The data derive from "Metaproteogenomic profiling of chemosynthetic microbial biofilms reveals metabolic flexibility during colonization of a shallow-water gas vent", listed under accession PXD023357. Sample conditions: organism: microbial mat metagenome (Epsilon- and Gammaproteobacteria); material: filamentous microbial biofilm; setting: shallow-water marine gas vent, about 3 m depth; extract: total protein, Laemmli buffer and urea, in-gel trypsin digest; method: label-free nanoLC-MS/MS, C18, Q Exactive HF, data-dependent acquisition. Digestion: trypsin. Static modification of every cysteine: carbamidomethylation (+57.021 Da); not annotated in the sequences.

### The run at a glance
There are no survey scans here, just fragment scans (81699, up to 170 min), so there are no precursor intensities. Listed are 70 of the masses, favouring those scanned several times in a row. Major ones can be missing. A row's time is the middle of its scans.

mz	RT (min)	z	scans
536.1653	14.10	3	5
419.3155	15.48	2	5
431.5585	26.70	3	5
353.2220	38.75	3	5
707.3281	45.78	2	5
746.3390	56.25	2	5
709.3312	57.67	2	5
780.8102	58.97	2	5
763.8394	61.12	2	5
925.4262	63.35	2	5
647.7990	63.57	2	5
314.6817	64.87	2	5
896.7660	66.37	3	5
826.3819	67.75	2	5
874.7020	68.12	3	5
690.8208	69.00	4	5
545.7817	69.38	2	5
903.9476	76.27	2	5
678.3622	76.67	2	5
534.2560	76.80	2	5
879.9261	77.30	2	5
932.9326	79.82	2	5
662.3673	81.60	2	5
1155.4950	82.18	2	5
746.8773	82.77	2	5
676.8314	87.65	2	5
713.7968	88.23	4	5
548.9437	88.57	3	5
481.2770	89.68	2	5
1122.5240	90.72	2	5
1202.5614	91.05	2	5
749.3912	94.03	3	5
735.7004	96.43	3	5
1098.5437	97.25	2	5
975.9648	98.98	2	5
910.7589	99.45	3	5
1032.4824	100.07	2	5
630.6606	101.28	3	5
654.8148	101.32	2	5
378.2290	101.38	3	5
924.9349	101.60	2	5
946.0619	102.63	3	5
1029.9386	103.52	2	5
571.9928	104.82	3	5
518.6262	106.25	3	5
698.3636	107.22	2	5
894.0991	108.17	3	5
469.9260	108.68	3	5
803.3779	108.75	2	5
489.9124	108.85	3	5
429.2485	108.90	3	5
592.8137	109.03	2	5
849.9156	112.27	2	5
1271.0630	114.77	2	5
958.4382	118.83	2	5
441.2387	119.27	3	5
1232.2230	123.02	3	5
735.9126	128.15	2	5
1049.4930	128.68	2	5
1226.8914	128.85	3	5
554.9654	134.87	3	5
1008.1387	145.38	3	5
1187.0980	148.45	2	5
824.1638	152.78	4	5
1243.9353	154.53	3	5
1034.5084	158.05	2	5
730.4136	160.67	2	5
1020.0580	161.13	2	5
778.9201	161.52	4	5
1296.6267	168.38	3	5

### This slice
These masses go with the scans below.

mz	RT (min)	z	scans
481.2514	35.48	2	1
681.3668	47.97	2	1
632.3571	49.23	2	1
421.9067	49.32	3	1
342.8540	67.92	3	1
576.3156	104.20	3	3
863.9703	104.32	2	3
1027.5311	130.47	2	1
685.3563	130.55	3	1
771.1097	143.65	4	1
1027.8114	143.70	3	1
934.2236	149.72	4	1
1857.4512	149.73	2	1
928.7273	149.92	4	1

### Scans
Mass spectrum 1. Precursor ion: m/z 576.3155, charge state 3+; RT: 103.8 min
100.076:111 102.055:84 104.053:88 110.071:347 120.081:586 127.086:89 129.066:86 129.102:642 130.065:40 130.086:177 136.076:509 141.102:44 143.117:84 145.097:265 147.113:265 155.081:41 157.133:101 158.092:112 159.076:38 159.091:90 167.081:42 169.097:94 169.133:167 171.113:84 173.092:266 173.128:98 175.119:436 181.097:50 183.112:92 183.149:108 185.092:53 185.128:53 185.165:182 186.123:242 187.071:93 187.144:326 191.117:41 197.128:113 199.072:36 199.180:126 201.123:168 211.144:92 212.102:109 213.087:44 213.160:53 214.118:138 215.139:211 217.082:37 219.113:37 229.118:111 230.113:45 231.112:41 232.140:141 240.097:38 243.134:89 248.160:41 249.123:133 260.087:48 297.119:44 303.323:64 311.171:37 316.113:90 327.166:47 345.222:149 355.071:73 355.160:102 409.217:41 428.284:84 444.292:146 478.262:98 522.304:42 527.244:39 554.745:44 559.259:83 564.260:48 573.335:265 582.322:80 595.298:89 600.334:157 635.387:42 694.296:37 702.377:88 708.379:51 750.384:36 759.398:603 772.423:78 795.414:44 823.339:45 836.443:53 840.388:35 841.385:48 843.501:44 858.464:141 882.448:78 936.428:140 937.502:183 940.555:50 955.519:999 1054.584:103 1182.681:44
Candidate: ATGDSIKVPVGEEVLGR (near certain)
Annotated peaks: y1 at 175.119, y2 at 232.140, y3 at 345.222, y4 at 444.292, y5 at 573.335, y6 at 702.377, y7 at 759.398, y8 at 858.464, y9 at 955.519, y9++ at 478.262, y10 at 1054.584, y11 at 1182.681, b2 at 173.092, b3 at 230.113, b8 at 772.423, y1-NH3 at 158.092, y9-H2O at 937.502, b2-H2O at 155.081, b3-H2O at 212.102, b6-H2O at 527.244, a2 at 145.097, int(GDS) at 260.087, int(GEE) at 316.113, int(SIKV) at 428.284, Imm-E at 102.055

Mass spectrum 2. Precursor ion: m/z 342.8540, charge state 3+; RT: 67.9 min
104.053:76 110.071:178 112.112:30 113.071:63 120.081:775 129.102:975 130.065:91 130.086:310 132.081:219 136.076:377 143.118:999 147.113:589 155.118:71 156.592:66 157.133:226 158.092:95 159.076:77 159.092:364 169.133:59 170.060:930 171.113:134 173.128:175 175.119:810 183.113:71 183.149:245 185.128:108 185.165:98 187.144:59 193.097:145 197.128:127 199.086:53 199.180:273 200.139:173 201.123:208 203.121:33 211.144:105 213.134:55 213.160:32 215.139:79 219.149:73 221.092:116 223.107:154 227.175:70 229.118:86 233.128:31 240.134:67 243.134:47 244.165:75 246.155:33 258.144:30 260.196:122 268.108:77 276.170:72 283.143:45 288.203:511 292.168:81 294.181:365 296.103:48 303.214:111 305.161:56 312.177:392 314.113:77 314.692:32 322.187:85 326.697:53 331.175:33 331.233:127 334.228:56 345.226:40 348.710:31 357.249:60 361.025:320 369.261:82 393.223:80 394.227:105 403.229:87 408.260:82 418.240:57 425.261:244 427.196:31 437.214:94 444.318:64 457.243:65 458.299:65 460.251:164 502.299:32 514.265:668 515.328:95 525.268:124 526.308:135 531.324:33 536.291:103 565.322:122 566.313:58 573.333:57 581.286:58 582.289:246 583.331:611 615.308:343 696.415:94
Candidate: WGSLGTLHR (near certain)
Annotated peaks: y1 at 175.119, y2 at 312.177, y2++ at 156.592, y3 at 425.261, y3++ at 213.134, y4 at 526.308, y5 at 583.331, y5++ at 292.168, y6 at 696.415, y6++ at 348.710, y1-NH3 at 158.092, y5-H2O at 565.322, Imm-H at 110.071, Imm-W at 159.092

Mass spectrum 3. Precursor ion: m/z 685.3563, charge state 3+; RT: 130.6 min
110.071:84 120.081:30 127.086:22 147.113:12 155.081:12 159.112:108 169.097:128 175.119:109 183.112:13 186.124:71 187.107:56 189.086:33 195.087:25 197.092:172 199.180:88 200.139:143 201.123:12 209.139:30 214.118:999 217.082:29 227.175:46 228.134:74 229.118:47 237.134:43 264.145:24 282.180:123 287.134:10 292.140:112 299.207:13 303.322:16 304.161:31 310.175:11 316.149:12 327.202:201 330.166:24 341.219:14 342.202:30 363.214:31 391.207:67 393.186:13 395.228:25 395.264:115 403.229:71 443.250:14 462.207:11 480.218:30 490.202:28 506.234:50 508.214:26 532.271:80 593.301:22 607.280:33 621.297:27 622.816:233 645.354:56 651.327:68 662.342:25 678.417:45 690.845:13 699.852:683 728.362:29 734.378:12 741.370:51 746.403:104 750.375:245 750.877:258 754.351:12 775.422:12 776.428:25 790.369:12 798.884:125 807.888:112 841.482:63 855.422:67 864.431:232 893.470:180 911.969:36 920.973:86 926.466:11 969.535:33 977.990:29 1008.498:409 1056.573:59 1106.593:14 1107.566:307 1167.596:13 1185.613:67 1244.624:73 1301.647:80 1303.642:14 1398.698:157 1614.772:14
Candidate: VNLIDTPGHVDFTLEVER (near certain)
Annotated peaks: y1 at 175.119, y2 at 304.161, y3 at 403.229, y4 at 532.271, y5 at 645.354, y6 at 746.403, y7 at 893.470, y8 at 1008.498, y9 at 1107.566, y10 at 1244.624, y10++ at 622.816, y11 at 1301.647, y11++ at 651.327, y12 at 1398.698, y12++ at 699.852, y13++ at 750.375, y14 at 1614.772, y14++ at 807.888, y15++ at 864.431, y16++ at 920.973, y17++ at 977.990, b2 at 214.118, b3 at 327.202, y2-NH3 at 287.134, y12-H2O++ at 690.845, y13-H2O++ at 741.370, y14-H2O++ at 798.884, y15-H2O++ at 855.422, y16-H2O++ at 911.969, b2-NH3 at 197.092, b3-NH3 at 310.175, a2 at 186.124, a3 at 299.207, int(PG-CO) at 127.086, int(PG) at 155.081, int(DT-CO) at 189.086, int(GH) at 195.087, int(LI-CO) at 199.180, int(NL-CO) at 200.139, int(ID-CO) at 201.123, int(HV-CO) at 209.139, int(DT) at 217.082, int(LI) at 227.175, int(NL) at 228.134, int(ID) at 229.118, int(HV) at 237.134, int(PGH) at 292.140, int(IDT) at 330.166, int(NLI) at 341.219, int(LID) at 342.202, int(PGHV) at 391.207, int(TPGH) at 393.186, int(LIDT) at 443.250, int(PGHVD) at 506.234, Imm-H at 110.071, Imm-F at 120.081, y13++ isotope at 750.877

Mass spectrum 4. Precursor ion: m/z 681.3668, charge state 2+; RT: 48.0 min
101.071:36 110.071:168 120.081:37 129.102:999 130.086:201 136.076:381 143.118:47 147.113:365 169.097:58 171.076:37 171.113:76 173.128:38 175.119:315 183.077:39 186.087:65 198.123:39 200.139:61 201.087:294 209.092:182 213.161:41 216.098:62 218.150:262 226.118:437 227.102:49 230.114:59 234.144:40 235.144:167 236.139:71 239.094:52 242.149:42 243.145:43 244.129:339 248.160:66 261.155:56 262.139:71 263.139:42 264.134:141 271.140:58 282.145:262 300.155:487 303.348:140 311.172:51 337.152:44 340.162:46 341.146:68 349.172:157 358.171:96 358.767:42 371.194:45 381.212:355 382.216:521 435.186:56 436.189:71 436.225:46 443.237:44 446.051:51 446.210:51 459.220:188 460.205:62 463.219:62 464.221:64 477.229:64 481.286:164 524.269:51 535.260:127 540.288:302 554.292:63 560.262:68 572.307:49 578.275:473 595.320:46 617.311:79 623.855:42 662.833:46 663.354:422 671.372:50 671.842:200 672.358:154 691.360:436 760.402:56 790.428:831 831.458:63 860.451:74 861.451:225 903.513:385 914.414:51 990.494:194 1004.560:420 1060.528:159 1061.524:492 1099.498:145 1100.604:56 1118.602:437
Candidate: DKNTIVITQSDK (near certain)
Annotated peaks: y1 at 147.113, y2 at 262.139, y3 at 349.172, y4 at 477.229, y5 at 578.275, y6 at 691.360, y7 at 790.428, y8 at 903.513, y9 at 1004.560, y10 at 1118.602, y11++ at 623.855, b2 at 244.129, b3 at 358.171, b4 at 459.220, b5 at 572.307, b6 at 671.372, y1-H2O at 129.102, y1-NH3 at 130.086, y4-NH3 at 460.205, y5-H2O at 560.262, b2-H2O at 226.118, b2-NH3 at 227.102, b3-H2O at 340.162, b3-NH3 at 341.146, b5-H2O at 554.292, p-H2O++ at 672.358, Imm-Q at 101.071

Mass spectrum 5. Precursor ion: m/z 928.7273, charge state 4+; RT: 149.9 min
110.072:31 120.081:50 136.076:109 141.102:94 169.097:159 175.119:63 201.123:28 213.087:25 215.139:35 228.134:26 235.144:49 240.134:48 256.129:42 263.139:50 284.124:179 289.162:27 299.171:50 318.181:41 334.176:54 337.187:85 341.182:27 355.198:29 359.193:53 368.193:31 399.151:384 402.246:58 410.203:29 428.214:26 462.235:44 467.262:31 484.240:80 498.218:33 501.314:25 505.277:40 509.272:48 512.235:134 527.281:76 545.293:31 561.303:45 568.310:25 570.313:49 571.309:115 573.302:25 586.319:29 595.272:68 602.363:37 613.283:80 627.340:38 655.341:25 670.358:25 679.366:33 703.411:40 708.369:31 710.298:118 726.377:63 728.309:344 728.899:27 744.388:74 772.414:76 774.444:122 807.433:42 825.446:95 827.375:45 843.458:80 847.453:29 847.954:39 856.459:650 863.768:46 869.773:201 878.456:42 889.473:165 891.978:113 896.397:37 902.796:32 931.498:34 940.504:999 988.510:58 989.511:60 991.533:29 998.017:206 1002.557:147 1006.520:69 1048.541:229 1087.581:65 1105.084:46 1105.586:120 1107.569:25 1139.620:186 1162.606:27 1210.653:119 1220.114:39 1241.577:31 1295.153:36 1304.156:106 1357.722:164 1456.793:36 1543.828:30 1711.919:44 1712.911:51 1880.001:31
Candidate: GSITSVQAVYVPADDLTDPAPASVFAHLDATTVLNR (near certain)
Annotated peaks: y1 at 175.119, y2 at 289.162, y3 at 402.246, y4 at 501.314, y5 at 602.363, y6 at 703.411, y7 at 774.444, y8 at 889.473, y9 at 1002.557, y10 at 1139.620, y10++ at 570.313, y11 at 1210.653, y12 at 1357.722, y12++ at 679.366, y13 at 1456.793, y13++ at 728.899, y14 at 1543.828, y14++ at 772.414, y16 at 1711.919, y16++ at 856.459, y16+++ at 571.309, y17++ at 891.978, y18 at 1880.001, y18++ at 940.504, y18+++ at 627.340, y19++ at 998.017, y20++ at 1048.541, y21++ at 1105.084, y22++ at 1162.606, y23++ at 1220.114, y25++ at 1304.156, y25+++ at 869.773, y26+++ at 902.796, b4 at 359.193, b6 at 545.293, b8 at 744.388, b9 at 843.458, b10 at 1006.520, b11 at 1105.586, y10-H2O++ at 561.303, y12-H2O++ at 670.358, y16-H2O++ at 847.453, y16-NH3++ at 847.954, y18-H2O++ at 931.498, y25-H2O++ at 1295.153, b3-H2O at 240.134, b4-H2O at 341.182, b5-H2O at 428.214, b6-H2O at 527.281, b7-H2O at 655.341, b8-H2O at 726.377, b9-H2O at 825.446, b10-H2O at 988.510, b11-H2O at 1087.581, int(PA-CO) at 141.102, int(PA) at 169.097, int(SI) at 201.123, int(DP) at 213.087, int(IT) at 215.139, int(VQ) at 228.134, int(VY-CO) at 235.144, int(PAS) at 256.129, int(VY) at 263.139, int(PAD) at 284.124, int(VQA) at 299.171, int(VFA) at 318.181, int(AVY) at 334.176, int(PAPA) at 337.187, int(PASV) at 355.198, int(PADD) at 399.151, int(QAVY) at 462.235, int(PADDL) at 512.235, int(PASVFA) at 573.302, int(PADDLT) at 613.283, Imm-H at 110.072, Imm-F at 120.081, Imm-Y at 136.076, b10-H2O isotope at 989.511, y16 isotope at 1712.911

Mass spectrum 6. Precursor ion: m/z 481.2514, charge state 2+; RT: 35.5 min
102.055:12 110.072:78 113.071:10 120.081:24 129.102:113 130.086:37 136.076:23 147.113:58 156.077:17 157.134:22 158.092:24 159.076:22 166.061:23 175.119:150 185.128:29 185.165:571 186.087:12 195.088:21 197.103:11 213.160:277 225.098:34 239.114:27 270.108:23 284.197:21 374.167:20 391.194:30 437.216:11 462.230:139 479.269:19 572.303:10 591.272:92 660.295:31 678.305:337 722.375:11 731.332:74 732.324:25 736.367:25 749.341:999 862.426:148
Candidate: VLASEASER (near certain)
Annotated peaks: y1 at 175.119, y3 at 391.194, y4 at 462.230, y5 at 591.272, y6 at 678.305, y7 at 749.341, y8 at 862.426, b2 at 213.160, b3 at 284.197, y1-NH3 at 158.092, y3-NH3 at 374.167, y6-H2O at 660.295, y7-H2O at 731.332, a2 at 185.165, int(LA-CO) at 157.134, int(AS) at 159.076, int(LA) at 185.128, Imm-E at 102.055

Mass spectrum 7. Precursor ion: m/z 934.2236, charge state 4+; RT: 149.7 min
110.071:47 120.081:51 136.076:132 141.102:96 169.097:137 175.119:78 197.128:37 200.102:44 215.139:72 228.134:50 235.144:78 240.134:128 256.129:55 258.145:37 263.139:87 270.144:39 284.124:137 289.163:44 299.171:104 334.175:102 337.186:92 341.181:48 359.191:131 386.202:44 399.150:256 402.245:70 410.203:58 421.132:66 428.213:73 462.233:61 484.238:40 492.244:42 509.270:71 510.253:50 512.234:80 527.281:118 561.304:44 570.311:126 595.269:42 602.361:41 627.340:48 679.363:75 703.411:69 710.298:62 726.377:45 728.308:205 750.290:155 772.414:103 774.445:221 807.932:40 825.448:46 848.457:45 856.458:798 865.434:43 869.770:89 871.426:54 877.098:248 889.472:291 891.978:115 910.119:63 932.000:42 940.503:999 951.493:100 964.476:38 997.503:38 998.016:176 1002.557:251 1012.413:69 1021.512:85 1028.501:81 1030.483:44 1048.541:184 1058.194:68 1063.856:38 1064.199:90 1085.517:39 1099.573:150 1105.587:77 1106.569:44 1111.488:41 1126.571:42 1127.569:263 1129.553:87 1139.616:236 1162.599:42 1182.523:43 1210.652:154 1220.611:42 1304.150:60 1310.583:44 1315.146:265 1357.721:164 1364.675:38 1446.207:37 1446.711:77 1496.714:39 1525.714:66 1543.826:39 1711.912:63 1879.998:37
Compared with scan 5, the neutral mass is about 21.99 Da heavier. Shared peaks include scan 5's y16++, y17++, y18, y18++, y18+++, y19++, y20++ and y22++. Moved by the same mass, divided by the ion's charge: scan 5's y25++ to 1315.146, y25+++ to 877.098, y26+++ to 910.119.
Candidate: GSITSVQAVYVPADDLTDPAPASVFAHLDATTVLNR plus a sodium ion in place of a proton (+21.982 Da), site not determined (very likely)
Annotated peaks: y1 at 175.119, y2 at 289.163, y3 at 402.245, y5 at 602.361, y6 at 703.411, y7 at 774.445, y8 at 889.472, y9 at 1002.557, y10 at 1139.616, y10++ at 570.311, y11 at 1210.652, y12 at 1357.721, y12++ at 679.363, y14 at 1543.826, y14++ at 772.414, y15++ at 807.932, y16 at 1711.912, y16++ at 856.458, y17++ at 891.978, y18 at 1879.998, y18++ at 940.503, y18+++ at 627.340, y19++ at 998.016, y20++ at 1048.541, y22++ at 1162.599, y25++ at 1315.146, y25+++ at 877.098, y26++ at 1364.675, y26+++ at 910.119, y27++ at 1446.207, y27+++ at 964.476, y28+++ at 997.503, y30+++ at 1063.856, b3 at 258.145, b4 at 359.191, b11 at 1105.587, b15 at 1525.714, y10-H2O++ at 561.304, b3-H2O at 240.134, b4-H2O at 341.181, b5-H2O at 428.213, b6-H2O at 527.281, b8-H2O at 726.377, b9-H2O at 825.448, int(PA-CO) at 141.102, int(PA) at 169.097, int(VP) at 197.128, int(QA) at 200.102, int(IT) at 215.139, int(VQ) at 228.134, int(VY-CO) at 235.144, int(PAS) at 256.129, int(VY) at 263.139, int(DPA) at 284.124, int(VQA) at 299.171, int(AVY) at 334.175, int(PAPA) at 337.186, int(SVQA) at 386.202, int(PAD[+21.9819]D) at 421.132, int(QAVY) at 462.233, Imm-H at 110.071, Imm-F at 120.081, Imm-Y at 136.076, y30+++ isotope at 1064.199, y27++ isotope at 1446.711

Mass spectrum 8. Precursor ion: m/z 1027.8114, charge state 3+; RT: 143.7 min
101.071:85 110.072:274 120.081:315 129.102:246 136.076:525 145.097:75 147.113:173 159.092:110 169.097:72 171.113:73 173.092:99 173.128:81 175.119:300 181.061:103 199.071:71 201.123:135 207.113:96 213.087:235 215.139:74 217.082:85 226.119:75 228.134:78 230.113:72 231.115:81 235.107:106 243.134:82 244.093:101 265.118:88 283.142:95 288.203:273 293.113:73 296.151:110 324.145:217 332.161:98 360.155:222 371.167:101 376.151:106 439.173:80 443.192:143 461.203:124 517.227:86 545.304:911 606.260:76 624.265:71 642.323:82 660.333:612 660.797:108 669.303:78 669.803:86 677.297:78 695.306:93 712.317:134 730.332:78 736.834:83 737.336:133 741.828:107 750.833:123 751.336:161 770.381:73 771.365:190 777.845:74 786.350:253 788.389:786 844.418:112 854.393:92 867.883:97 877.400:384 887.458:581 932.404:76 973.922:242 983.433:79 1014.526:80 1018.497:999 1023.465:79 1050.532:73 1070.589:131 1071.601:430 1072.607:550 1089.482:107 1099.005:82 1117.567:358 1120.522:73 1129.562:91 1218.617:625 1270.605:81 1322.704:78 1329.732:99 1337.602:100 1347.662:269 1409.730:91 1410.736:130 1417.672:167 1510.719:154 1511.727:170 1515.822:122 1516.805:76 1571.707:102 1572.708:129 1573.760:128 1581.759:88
Candidate: HWDKYFPDFTYAYETVMVQN[+0.9840]GAELR (near certain)
Annotated peaks: y1 at 175.119, y2 at 288.203, y5 at 545.304, y6 at 660.333, y7 at 788.389, y8 at 887.458, y9 at 1018.497, y10 at 1117.567, y11 at 1218.617, y12 at 1347.662, y13 at 1510.719, y14 at 1581.759, b2 at 324.145, b3 at 439.173, b5 at 730.332, b6 at 877.400, b8 at 1089.482, b10 at 1337.602, b10++ at 669.303, b11++ at 750.833, b12 at 1571.707, b12++ at 786.350, b13++ at 867.883, b14++ at 932.404, y6-H2O at 642.323, y7-H2O at 770.381, y7-NH3 at 771.365, b5-H2O at 712.317, b11-H2O++ at 741.828, b12-NH3++ at 777.845, b15-H2O++ at 973.922, b16-H2O++ at 1023.465, a2 at 296.151, int(TV-CO) at 173.128, int(TV) at 201.123, int(YA-CO) at 207.113, int(PD) at 213.087, int(EL-CO) at 215.139, int(VQ) at 228.134, int(VM) at 231.115, int(YA) at 235.107, int(EL) at 243.134, int(QN[+0.9840]) at 244.093, int(TY) at 265.118, int(YE) at 293.113, int(FPD) at 360.155, int(PDFT) at 461.203, int(PDFTY) at 624.265, int(PDFTYA) at 695.306, Imm-Q at 101.071, Imm-H at 110.072, Imm-F at 120.081, Imm-Y at 136.076, Imm-W at 159.092, b10++ isotope at 669.803, b11++ isotope at 751.336, y13 isotope at 1511.727, b12 isotope at 1572.708

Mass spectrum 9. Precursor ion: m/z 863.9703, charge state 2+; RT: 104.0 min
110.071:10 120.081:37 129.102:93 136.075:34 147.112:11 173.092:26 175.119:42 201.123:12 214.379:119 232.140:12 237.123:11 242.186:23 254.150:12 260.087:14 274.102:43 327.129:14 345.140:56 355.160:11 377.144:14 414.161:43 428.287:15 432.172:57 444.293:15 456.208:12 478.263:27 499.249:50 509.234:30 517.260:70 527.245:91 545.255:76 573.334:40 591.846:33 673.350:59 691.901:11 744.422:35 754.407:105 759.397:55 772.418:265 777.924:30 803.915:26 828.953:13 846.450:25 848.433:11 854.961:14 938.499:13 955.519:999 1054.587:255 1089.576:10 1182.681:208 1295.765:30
Same neutral mass as scan 1, at another charge and at about the same time. Recurring here: scan 1's y2, y4, y5, y7, y9, y9++, y10 and y11.
Candidate: ATGDSIKVPVGEEVLGR (near certain)
Annotated peaks: y1 at 175.119, y2 at 232.140, y4 at 444.293, y5 at 573.334, y7 at 759.397, y9 at 955.519, y9++ at 478.263, y10 at 1054.587, y11 at 1182.681, y11++ at 591.846, y12 at 1295.765, y13++ at 691.901, y15++ at 777.924, b2 at 173.092, b4 at 345.140, b5 at 432.172, b6 at 545.255, b7 at 673.350, b8 at 772.418, y9-NH3 at 938.499, b4-H2O at 327.129, b5-H2O at 414.161, b6-H2O at 527.245, b8-H2O at 754.407, a6 at 517.260, a8 at 744.422, p-H2O++ at 854.961, int(SI) at 201.123, int(IK) at 242.186, int(PVG) at 254.150, int(GDS) at 260.087, int(TGD) at 274.102, int(SIKV) at 428.287

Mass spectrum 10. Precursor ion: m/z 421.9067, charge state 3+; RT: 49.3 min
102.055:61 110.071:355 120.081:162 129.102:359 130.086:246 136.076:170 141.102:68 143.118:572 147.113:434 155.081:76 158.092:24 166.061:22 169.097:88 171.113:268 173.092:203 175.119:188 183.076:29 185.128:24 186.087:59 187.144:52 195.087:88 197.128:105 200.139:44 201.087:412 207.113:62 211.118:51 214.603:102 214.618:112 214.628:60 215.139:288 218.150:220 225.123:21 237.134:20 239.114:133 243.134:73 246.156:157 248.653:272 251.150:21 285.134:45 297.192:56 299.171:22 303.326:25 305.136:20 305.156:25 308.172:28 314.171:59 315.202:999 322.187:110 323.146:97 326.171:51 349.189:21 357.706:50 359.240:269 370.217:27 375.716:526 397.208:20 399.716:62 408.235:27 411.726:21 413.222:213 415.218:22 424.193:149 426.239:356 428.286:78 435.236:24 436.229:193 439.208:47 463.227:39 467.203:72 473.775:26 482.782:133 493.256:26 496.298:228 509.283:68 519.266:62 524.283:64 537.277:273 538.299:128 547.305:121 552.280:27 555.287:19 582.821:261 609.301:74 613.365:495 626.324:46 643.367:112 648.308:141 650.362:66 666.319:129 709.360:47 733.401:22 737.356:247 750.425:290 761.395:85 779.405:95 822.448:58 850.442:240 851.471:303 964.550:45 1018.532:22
Candidate: VAEITHGQIPAK (near certain)
Annotated peaks: y1 at 147.113, y2 at 218.150, y3 at 315.202, y4 at 428.286, y6 at 613.365, y7 at 750.425, y7++ at 375.716, y8 at 851.471, y8++ at 426.239, y9 at 964.550, y9++ at 482.782, y9+++ at 322.187, y10++ at 547.305, y11++ at 582.821, b2 at 171.113, y1-H2O at 129.102, y1-NH3 at 130.086, y2-H2O at 200.139, y3-H2O at 297.192, y7-NH3 at 733.401, y9-H2O++ at 473.775, y10-H2O++ at 538.299, a2 at 143.118, int(PA-CO) at 141.102, int(GQ-CO) at 158.092, int(PA) at 169.097, int(AE-CO) at 173.092, int(AE-H2O) at 183.076, int(GQ) at 186.087, int(IT-CO) at 187.144, int(HG) at 195.087, int(IT-H2O) at 197.128, int(AE) at 201.087, int(TH-CO) at 211.118, int(IT) at 215.139, int(EI-H2O) at 225.123, int(TH) at 239.114, int(EI) at 243.134, int(GQI) at 299.171, int(AEI) at 314.171, int(HGQ) at 323.146, int(AEIT) at 415.218, int(THGQ) at 424.193, int(HGQI) at 436.229, Imm-E at 102.055, Imm-H at 110.071

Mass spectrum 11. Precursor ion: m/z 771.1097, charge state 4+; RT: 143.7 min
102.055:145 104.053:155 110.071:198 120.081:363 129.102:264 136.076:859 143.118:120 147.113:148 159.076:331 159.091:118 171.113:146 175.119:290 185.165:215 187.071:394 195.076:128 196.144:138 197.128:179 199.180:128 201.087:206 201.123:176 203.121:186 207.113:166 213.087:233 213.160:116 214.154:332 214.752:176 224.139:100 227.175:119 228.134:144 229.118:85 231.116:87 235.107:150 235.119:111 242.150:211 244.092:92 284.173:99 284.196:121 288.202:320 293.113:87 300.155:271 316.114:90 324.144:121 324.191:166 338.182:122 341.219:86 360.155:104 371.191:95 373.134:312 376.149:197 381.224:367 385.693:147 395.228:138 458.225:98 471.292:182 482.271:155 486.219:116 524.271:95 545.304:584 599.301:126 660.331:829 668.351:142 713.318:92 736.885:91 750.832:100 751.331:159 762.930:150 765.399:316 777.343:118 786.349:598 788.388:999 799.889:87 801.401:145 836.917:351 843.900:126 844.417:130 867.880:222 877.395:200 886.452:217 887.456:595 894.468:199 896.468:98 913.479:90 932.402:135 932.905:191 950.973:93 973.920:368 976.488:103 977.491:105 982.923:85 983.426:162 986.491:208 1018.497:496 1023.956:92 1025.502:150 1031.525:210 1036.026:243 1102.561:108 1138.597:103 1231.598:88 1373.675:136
The same neutral mass as scan 8, at another charge and at about the same time. Recurring here: that scan's b14++, y1, y2, y5, y6, y7, y8 and y9.
Candidate: HWDKYFPDFTYAYETVMVQN[+0.9840]GAELR (near certain)
Annotated peaks: y1 at 175.119, y2 at 288.202, y5 at 545.304, y6 at 660.331, y7 at 788.388, y8 at 887.456, y9 at 1018.497, b2 at 324.144, b6 at 877.395, b11++ at 750.832, b12++ at 786.349, b13++ at 867.880, b14++ at 932.402, b15++ at 982.923, y7-H2O++ at 385.693, b12-H2O++ at 777.343, b15-H2O++ at 973.920, b16-NH3++ at 1023.956, int(N[+0.9840]GA) at 244.092, int(FPD) at 360.155, int(GAEL) at 371.191, int(N[+0.9840]GAE) at 373.134, Imm-E at 102.055, Imm-M at 104.053, Imm-H at 110.071, Imm-F at 120.081, Imm-Y at 136.076, Imm-W at 159.091, b11++ isotope at 751.331, b14++ isotope at 932.905, b15++ isotope at 983.426

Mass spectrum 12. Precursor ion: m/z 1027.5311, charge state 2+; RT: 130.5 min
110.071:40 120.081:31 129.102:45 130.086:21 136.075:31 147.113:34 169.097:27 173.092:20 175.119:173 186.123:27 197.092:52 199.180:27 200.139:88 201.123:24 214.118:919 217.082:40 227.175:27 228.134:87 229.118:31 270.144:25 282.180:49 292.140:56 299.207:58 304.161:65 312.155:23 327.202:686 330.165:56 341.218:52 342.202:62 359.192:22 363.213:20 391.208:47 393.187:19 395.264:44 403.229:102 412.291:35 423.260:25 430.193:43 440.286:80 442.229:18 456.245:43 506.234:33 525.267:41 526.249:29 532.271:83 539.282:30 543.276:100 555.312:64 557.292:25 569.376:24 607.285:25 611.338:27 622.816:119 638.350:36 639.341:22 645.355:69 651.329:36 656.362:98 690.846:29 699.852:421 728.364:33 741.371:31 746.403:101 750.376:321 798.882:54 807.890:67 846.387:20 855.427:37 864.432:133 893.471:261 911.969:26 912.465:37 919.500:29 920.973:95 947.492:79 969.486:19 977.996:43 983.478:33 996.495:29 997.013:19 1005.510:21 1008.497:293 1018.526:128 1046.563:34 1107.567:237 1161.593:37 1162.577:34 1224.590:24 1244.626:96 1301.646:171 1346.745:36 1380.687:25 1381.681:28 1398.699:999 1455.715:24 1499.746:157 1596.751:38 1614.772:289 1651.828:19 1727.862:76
Same neutral mass as scan 3, at another charge and at about the same time. Recurring here: scan 3's y12, y12++, y13++, y14, y14++, y15++, y16++ and y17++.
Candidate: VNLIDTPGHVDFTLEVER (near certain)
Annotated peaks: y1 at 175.119, y2 at 304.161, y3 at 403.229, y4 at 532.271, y5 at 645.355, y6 at 746.403, y7 at 893.471, y8 at 1008.497, y9 at 1107.567, y10 at 1244.626, y10++ at 622.816, y11 at 1301.646, y11++ at 651.329, y12 at 1398.699, y12++ at 699.852, y13 at 1499.746, y13++ at 750.376, y14 at 1614.772, y14++ at 807.890, y15 at 1727.862, y15++ at 864.432, y16++ at 920.973, y17++ at 977.996, b2 at 214.118, b3 at 327.202, b4 at 440.286, b5 at 555.312, b6 at 656.362, b9 at 947.492, b10 at 1046.563, b11 at 1161.593, b15 at 1651.828, y12-H2O at 1380.687, y12-NH3 at 1381.681, y12-H2O++ at 690.846, y13-H2O++ at 741.371, y14-H2O at 1596.751, y14-H2O++ at 798.882, y15-H2O++ at 855.427, y16-H2O++ at 911.969, y16-NH3++ at 912.465, y17-NH3++ at 969.486, b2-NH3 at 197.092, b4-NH3 at 423.260, b6-H2O at 638.350, a2 at 186.123, a3 at 299.207, a4 at 412.291, a9 at 919.500, p-H2O++ at 1018.526, int(LI-CO) at 199.180, int(NL-CO) at 200.139, int(ID-CO) at 201.123, int(DT) at 217.082, int(LI) at 227.175, int(NL) at 228.134, int(ID) at 229.118, int(PGH) at 292.140, int(IDT-H2O) at 312.155, int(IDT) at 330.165, int(NLI) at 341.218, int(LID) at 342.202, int(PGHV) at 391.208, int(TPGH) at 393.187, int(NLID) at 456.245, int(PGHVD) at 506.234, Imm-H at 110.071, Imm-F at 120.081

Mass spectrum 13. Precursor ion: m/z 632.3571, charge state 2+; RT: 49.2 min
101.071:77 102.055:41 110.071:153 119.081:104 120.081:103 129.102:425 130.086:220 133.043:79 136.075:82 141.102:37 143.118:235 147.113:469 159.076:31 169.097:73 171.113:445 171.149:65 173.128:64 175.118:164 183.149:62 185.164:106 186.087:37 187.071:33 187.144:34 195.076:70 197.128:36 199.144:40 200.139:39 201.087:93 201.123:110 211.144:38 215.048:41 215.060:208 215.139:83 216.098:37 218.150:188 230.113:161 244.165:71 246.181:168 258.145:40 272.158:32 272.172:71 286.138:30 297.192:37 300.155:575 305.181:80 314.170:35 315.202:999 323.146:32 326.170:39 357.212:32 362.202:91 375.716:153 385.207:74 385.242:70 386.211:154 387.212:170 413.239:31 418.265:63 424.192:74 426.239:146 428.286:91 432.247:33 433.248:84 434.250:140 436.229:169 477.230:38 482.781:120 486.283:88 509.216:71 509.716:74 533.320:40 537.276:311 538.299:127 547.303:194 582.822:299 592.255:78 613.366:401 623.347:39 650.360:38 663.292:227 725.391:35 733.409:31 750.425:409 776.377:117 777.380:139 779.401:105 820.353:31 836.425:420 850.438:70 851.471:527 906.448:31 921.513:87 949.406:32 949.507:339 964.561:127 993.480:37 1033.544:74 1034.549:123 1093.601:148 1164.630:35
The same neutral mass as scan 10, in a different charge state and at about the same time. Recurring here: scan 10's y7, y7++, y8, y8++, y9, y9++, y10++ and y11++.
Candidate: VAEITHGQIPAK (near certain)
Annotated peaks: y1 at 147.113, y2 at 218.150, y3 at 315.202, y4 at 428.286, y6 at 613.366, y7 at 750.425, y7++ at 375.716, y8 at 851.471, y8++ at 426.239, y9 at 964.561, y9++ at 482.781, y10 at 1093.601, y10++ at 547.303, y11 at 1164.630, y11++ at 582.822, b2 at 171.113, b3 at 300.155, b4 at 413.239, b8 at 836.425, b9 at 949.507, y1-H2O at 129.102, y1-NH3 at 130.086, y2-H2O at 200.139, y2-NH3 at 201.123, y3-H2O at 297.192, y10-H2O++ at 538.299, a2 at 143.118, a3 at 272.158, a4 at 385.242, a9 at 921.513, p-H2O++ at 623.347, int(PA-CO) at 141.102, int(PA) at 169.097, int(IP-CO) at 183.149, int(GQ) at 186.087, int(IT-CO) at 187.144, int(IT-H2O) at 197.128, int(AE) at 201.087, int(IP) at 211.144, int(IT) at 215.139, int(AEI) at 314.170, int(HGQ) at 323.146, int(THGQ) at 424.192, int(HGQI) at 436.229, Imm-Q at 101.071, Imm-E at 102.055, Imm-H at 110.071

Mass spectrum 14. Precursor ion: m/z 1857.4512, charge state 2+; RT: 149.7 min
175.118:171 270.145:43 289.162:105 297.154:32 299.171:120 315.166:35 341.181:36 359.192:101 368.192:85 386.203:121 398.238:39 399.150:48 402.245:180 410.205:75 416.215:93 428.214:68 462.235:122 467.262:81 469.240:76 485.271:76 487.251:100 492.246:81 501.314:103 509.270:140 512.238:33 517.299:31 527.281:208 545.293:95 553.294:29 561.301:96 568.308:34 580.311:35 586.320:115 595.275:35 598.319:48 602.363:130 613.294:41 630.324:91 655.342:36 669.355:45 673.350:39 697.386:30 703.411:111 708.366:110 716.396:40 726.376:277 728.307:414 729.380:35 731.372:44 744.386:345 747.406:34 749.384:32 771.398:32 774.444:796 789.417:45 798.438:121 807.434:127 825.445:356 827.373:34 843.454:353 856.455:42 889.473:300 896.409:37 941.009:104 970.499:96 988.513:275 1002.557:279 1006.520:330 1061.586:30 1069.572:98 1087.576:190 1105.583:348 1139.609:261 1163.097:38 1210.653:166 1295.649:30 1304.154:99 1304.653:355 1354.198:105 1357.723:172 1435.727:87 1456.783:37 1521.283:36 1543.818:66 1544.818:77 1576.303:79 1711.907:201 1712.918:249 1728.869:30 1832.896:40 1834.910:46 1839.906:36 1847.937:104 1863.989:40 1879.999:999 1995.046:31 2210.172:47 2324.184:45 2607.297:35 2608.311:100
Candidate: GSITSVQAVYVPADDLTDPAPASVFAHLDATTVLNR via the M+2 peak (near certain)
Annotated peaks: y1 at 175.118, y2 at 289.162, y3 at 402.245, y4 at 501.314, y5 at 602.363, y6 at 703.411, y7 at 774.444, y8 at 889.473, y9 at 1002.557, y10 at 1139.609, y11 at 1210.653, y12 at 1357.723, y13 at 1456.783, y14 at 1543.818, y16 at 1711.907, y18 at 1879.999, y22 at 2324.184, y25 at 2607.297, y25++ at 1304.154, b4 at 359.192, b6 at 545.293, b7 at 673.350, b8 at 744.386, b9 at 843.454, b10 at 1006.520, b11 at 1105.583, b18 at 1832.896, y25-NH3++ at 1295.649, b4-H2O at 341.181, b5-H2O at 428.214, b6-H2O at 527.281, b7-H2O at 655.342, b8-H2O at 726.376, b9-H2O at 825.445, b10-H2O at 988.513, b11-H2O at 1087.576, a6 at 517.299, a8 at 716.396, p-NH3++ at 1847.937, int(SVQ-H2O) at 297.154, int(VQA) at 299.171, int(SVQ) at 315.166, int(SVQA) at 386.203, int(VQAV) at 398.238, int(PADD) at 399.150, int(TSVQ) at 416.215, int(QAVY) at 462.235, int(PADDL) at 512.238, y25++ isotope at 1304.653, y14 isotope at 1544.818, y16 isotope at 1712.918, y25 isotope at 2608.311

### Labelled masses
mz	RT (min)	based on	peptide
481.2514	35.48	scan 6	VLASEASER
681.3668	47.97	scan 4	DKNTIVITQSDK
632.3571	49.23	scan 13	VAEITHGQIPAK
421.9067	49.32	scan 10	VAEITHGQIPAK
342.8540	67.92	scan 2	WGSLGTLHR
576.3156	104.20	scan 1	ATGDSIKVPVGEEVLGR
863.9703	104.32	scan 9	ATGDSIKVPVGEEVLGR
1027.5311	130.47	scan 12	VNLIDTPGHVDFTLEVER
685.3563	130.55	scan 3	VNLIDTPGHVDFTLEVER
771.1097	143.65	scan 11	HWDKYFPDFTYAYETVMVQN[+0.9840]GAELR
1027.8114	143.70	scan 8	HWDKYFPDFTYAYETVMVQN[+0.9840]GAELR
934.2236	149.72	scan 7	GSITSVQAVYVPADDLTDPAPASVFAHLDATTVLNR + a sodium ion in place of a proton (+21.982 Da) (site open)
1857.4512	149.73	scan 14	GSITSVQAVYVPADDLTDPAPASVFAHLDATTVLNR via the M+2 peak
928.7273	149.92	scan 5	GSITSVQAVYVPADDLTDPAPASVFAHLDATTVLNR